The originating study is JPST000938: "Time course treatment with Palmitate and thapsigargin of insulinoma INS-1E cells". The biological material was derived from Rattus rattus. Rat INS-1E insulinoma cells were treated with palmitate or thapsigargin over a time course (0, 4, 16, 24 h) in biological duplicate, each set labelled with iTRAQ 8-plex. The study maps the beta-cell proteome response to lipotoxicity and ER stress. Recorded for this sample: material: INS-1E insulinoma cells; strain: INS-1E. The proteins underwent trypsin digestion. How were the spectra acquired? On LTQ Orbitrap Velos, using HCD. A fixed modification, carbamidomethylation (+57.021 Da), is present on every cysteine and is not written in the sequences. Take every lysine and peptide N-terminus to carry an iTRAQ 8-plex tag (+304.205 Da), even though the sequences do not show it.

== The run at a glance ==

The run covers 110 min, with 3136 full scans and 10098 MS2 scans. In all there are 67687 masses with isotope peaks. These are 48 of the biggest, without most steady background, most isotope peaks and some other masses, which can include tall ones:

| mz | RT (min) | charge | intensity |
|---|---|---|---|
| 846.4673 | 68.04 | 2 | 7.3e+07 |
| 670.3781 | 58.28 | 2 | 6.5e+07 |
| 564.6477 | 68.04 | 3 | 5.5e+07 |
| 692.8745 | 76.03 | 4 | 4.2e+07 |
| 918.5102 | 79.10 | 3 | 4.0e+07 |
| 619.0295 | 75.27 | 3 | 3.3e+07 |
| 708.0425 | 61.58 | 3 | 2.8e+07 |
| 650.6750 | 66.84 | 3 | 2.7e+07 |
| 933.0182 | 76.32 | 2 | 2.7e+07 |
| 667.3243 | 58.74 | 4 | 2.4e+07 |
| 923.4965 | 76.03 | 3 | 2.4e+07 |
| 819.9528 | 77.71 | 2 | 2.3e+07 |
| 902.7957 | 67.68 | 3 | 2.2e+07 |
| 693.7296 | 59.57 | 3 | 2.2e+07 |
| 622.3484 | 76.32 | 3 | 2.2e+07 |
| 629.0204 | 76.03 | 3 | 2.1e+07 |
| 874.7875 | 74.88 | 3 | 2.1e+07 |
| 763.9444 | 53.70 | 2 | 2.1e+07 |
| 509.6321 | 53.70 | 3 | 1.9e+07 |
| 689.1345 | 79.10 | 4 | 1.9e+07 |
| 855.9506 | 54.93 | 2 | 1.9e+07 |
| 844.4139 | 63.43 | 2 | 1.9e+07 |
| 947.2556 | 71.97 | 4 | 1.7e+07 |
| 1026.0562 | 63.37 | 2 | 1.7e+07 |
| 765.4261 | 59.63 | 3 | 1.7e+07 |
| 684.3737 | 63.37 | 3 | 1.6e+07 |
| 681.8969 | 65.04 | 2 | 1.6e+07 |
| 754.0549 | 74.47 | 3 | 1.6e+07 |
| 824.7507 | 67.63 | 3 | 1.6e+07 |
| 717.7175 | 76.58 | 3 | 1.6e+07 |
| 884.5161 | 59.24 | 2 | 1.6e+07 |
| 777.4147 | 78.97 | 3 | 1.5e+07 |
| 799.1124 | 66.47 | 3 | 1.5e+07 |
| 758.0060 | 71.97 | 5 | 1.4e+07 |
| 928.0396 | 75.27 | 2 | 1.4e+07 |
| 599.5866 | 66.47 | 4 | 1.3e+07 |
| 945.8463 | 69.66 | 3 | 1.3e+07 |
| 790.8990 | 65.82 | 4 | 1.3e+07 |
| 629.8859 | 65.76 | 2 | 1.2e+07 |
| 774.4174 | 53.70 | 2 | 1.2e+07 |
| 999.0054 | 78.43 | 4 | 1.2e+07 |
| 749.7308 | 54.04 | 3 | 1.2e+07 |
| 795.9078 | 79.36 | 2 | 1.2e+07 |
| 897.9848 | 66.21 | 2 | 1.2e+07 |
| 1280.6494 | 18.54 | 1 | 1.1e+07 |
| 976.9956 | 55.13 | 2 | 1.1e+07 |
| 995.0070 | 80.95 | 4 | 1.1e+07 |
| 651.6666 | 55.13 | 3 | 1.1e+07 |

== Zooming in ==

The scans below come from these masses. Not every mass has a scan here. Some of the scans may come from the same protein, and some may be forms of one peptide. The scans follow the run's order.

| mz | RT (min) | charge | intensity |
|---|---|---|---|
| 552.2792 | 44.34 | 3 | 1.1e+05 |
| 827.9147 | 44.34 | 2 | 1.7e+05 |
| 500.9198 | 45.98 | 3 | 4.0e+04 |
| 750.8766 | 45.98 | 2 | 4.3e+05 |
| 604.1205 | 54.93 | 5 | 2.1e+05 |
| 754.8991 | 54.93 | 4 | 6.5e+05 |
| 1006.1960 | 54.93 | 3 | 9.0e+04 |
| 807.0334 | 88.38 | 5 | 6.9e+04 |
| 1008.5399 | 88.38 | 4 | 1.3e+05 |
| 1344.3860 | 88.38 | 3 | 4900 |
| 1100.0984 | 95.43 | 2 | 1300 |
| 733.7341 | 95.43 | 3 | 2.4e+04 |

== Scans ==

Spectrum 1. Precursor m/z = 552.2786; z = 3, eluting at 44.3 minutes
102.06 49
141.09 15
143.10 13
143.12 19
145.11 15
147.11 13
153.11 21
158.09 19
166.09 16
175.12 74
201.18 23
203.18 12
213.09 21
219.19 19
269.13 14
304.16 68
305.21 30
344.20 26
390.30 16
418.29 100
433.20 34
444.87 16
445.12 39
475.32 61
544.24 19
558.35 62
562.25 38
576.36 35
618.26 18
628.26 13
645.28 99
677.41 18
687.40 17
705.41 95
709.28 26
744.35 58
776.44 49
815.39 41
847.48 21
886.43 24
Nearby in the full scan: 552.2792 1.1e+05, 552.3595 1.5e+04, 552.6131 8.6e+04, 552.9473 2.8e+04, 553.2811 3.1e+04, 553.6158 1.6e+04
Proposed sequence: LGTEAAVM[Oxidation]EEER (confidence 0.99)
Ions assigned: 102.06 imm E; 158.09 y(1)-NH3; 175.12 y(1); 304.16 y(2); 305.21 intact tag; 390.30 a(1); 418.29 b(1); 433.20 y(3); 475.32 b(2); 544.24 y(4)-H2O; 558.35 b(3)-H2O; 562.25 y(4); 576.36 b(3); 645.28 y(5)-CH4SO; 677.41 a(4); 687.40 b(4)-H2O; 705.41 b(4); 709.28 y(5); 744.35 y(6)-CH4SO; 776.44 b(5); 815.39 y(7)-CH4SO; 847.48 b(6); 886.43 y(8)-CH4SO

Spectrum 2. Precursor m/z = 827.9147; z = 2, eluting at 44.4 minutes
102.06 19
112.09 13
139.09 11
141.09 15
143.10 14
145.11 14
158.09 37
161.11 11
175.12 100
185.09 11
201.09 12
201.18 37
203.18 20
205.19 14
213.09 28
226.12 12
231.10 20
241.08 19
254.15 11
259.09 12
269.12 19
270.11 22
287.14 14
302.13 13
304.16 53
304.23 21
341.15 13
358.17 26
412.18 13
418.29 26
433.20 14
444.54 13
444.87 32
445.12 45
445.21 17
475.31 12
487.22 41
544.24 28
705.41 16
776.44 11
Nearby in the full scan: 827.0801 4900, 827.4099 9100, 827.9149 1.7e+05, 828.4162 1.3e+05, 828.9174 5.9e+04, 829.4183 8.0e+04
The same neutral mass as scan 1, at another charge and at about the same time. Shared peaks include that scan's b(1), b(2), b(4), b(5), y(1), y(2) and y(3).
Proposed sequence: LGTEAAVM[Oxidation]EEER (confidence 0.99)
Ions assigned: 102.06 imm E; 112.09 imm R-NH3; 158.09 y(1)-NH3; 175.12 y(1); 287.14 y(2)-NH3; 302.13 internal TEA; 304.16 y(2); 418.29 b(1); 433.20 y(3); 475.31 b(2); 544.24 y(4)-H2O; 705.41 b(4); 776.44 b(5)

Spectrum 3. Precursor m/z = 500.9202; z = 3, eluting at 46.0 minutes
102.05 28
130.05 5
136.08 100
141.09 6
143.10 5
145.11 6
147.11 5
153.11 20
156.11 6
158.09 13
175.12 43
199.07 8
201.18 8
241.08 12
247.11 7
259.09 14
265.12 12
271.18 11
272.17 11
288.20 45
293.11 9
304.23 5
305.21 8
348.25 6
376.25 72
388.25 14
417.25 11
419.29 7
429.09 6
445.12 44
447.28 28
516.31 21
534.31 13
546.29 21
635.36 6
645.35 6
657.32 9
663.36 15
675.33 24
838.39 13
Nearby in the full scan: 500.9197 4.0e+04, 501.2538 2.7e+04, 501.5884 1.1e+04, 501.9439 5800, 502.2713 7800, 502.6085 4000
Proposed sequence: AASEYEEEIR (confidence 0.99)
Ions assigned: 102.05 imm E; 136.08 imm Y; 158.09 y(1)-NH3; 175.12 y(1); 241.08 internal EE-H2O; 259.09 internal EE; 265.12 internal EY-CO; 271.18 y(2)-NH3; 288.20 y(2); 293.11 internal EY; 305.21 intact tag; 348.25 a(1); 376.25 b(1); 417.25 y(3); 419.29 a(2); 447.28 b(2); 516.31 b(3)-H2O; 534.31 b(3); 546.29 y(4); 635.36 a(4); 645.35 b(4)-H2O; 657.32 y(5)-H2O; 663.36 b(4); 675.33 y(5); 838.39 y(6)

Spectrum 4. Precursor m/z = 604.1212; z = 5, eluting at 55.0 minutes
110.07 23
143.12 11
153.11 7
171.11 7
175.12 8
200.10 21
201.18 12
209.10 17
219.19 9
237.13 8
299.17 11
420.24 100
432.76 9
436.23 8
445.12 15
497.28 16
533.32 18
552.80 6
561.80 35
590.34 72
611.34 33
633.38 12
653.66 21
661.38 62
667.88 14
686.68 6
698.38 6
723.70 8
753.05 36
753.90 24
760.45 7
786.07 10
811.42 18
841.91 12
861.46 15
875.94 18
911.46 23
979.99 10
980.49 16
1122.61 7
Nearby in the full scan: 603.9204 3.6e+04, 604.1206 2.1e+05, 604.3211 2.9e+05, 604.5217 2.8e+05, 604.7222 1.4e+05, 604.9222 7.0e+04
Proposed sequence: DLGAVAQVHAEN[Deamidated]GDIVEEEQKR (confidence 0.98)
Ions assigned: 110.07 imm H; 143.12 internal LG-CO; 171.11 internal LG; 175.12 y(1); 200.10 internal AQ; 209.10 internal HA; 237.13 internal VH; 299.17 internal VAQ; 420.24 b(1); 432.76 y(4)++; 436.23 internal AQVH; 497.28 y(5)++; 533.32 b(2); 552.80 y(6)-H2O++; 561.80 y(6)++; 590.34 b(3); 611.34 y(7)++; 633.38 a(4); 653.66 y(14)+++; 661.38 b(4); 667.88 y(8)++; 686.68 y(15)+++; 698.38 b(11)++; 753.05 y(17)+++; 753.90 y(10)++; 760.45 b(5); 786.07 y(18)+++; 811.42 y(11)++; 841.91 b(14)++; 875.94 y(12)++; 911.46 y(13)++; 979.99 y(14)++; 980.49 y(14)++ M+1; 1122.61 y(6)

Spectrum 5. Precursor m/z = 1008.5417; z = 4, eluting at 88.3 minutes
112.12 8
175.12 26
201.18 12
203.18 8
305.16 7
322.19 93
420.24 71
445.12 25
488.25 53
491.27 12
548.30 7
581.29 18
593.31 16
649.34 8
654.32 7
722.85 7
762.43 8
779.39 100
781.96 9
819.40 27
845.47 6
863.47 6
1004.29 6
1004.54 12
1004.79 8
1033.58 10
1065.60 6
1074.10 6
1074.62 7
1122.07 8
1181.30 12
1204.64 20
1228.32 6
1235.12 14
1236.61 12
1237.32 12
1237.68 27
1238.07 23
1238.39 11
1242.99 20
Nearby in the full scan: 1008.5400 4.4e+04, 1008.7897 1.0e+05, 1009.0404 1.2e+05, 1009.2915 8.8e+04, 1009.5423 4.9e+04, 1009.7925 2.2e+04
Proposed sequence: DAGTLTLGLLFRPEGLTSVIDLGPEADRPEAAEFR (confidence 0.99)
Ions assigned: 175.12 y(1); 305.16 y(2)-NH3; 322.19 y(2); 420.24 b(1); 488.25 y(8)++; 491.27 b(2); 548.30 b(3); 581.29 y(10)++; 593.31 y(5); 649.34 b(4); 722.85 y(13)++; 762.43 b(5); 779.39 y(14)++; 781.96 b(12)++; 819.40 y(7); 845.47 b(6)-H2O; 863.47 b(6); 1004.29 prec-NH3++++; 1004.54 prec-NH3++++ M+1; 1004.79 prec-NH3++++ M+2; 1033.58 b(8); 1065.60 b(18)-NH3++; 1074.10 b(18)++; 1074.62 b(18)++ M+1; 1122.07 y(21)++; 1204.64 y(34)+++; 1235.12 y(23)++; 1237.32 b(33)+++; 1237.68 b(21)++

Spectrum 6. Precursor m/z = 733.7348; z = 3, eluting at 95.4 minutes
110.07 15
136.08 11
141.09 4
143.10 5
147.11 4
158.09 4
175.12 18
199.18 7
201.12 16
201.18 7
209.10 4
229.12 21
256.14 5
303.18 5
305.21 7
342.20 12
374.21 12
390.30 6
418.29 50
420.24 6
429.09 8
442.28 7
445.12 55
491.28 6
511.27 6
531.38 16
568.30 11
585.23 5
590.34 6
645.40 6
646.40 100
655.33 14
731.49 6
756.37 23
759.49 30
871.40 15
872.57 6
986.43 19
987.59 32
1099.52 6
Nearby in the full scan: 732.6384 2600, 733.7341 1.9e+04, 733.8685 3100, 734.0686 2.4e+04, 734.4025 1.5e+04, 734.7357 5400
Proposed sequence: LLDLLDLLDDTSGHAQR (confidence 0.99)
Ions assigned: 110.07 imm H; 158.09 y(1)-NH3; 175.12 y(1); 201.12 internal LD-CO; 209.10 internal HA; 229.12 internal LD; 256.14 y(4)++; 303.18 y(2); 305.21 intact tag; 342.20 internal LDL; 374.21 y(3); 390.30 a(1); 418.29 b(1); 511.27 y(4); 531.38 b(2); 568.30 y(5); 646.40 b(3); 655.33 y(6); 731.49 a(4); 756.37 y(7); 759.49 b(4); 871.40 y(8); 872.57 b(5); 986.43 y(9); 987.59 b(6); 1099.52 y(10)

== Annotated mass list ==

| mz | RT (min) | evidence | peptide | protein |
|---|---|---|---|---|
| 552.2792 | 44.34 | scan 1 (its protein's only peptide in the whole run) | LGTEAAVM[Oxidation]EEER | Jmjd8 (rests on one peptide) |
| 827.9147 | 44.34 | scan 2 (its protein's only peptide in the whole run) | LGTEAAVM[Oxidation]EEER | Jmjd8 (rests on one peptide) |
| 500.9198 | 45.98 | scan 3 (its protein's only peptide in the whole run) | AASEYEEEIR | Slmap (rests on one peptide) |
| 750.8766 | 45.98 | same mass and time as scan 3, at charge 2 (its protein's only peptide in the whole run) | AASEYEEEIR | Slmap (rests on one peptide) |
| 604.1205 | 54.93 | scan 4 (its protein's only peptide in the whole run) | DLGAVAQVHAEN[Deamidated]GDIVEEEQKR | Dpysl4 (rests on one peptide) |
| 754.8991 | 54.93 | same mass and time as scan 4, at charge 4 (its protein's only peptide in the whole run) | DLGAVAQVHAEN[Deamidated]GDIVEEEQKR | Dpysl4 (rests on one peptide) |
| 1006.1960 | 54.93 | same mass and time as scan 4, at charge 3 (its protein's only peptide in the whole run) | DLGAVAQVHAEN[Deamidated]GDIVEEEQKR | Dpysl4 (rests on one peptide) |
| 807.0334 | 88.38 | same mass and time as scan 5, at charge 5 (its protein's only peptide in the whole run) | DAGTLTLGLLFRPEGLTSVIDLGPEADRPEAAEFR | Nol6 (rests on one peptide) |
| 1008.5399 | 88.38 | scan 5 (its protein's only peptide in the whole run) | DAGTLTLGLLFRPEGLTSVIDLGPEADRPEAAEFR | Nol6 (rests on one peptide) |
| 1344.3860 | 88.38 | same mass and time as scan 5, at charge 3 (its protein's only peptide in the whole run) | DAGTLTLGLLFRPEGLTSVIDLGPEADRPEAAEFR | Nol6 (rests on one peptide) |
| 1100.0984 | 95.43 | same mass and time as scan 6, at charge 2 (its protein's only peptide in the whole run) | LLDLLDLLDDTSGHAQR | Ap1g2 (rests on one peptide) |
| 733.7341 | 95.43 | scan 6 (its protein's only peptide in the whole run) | LLDLLDLLDDTSGHAQR | Ap1g2 (rests on one peptide) |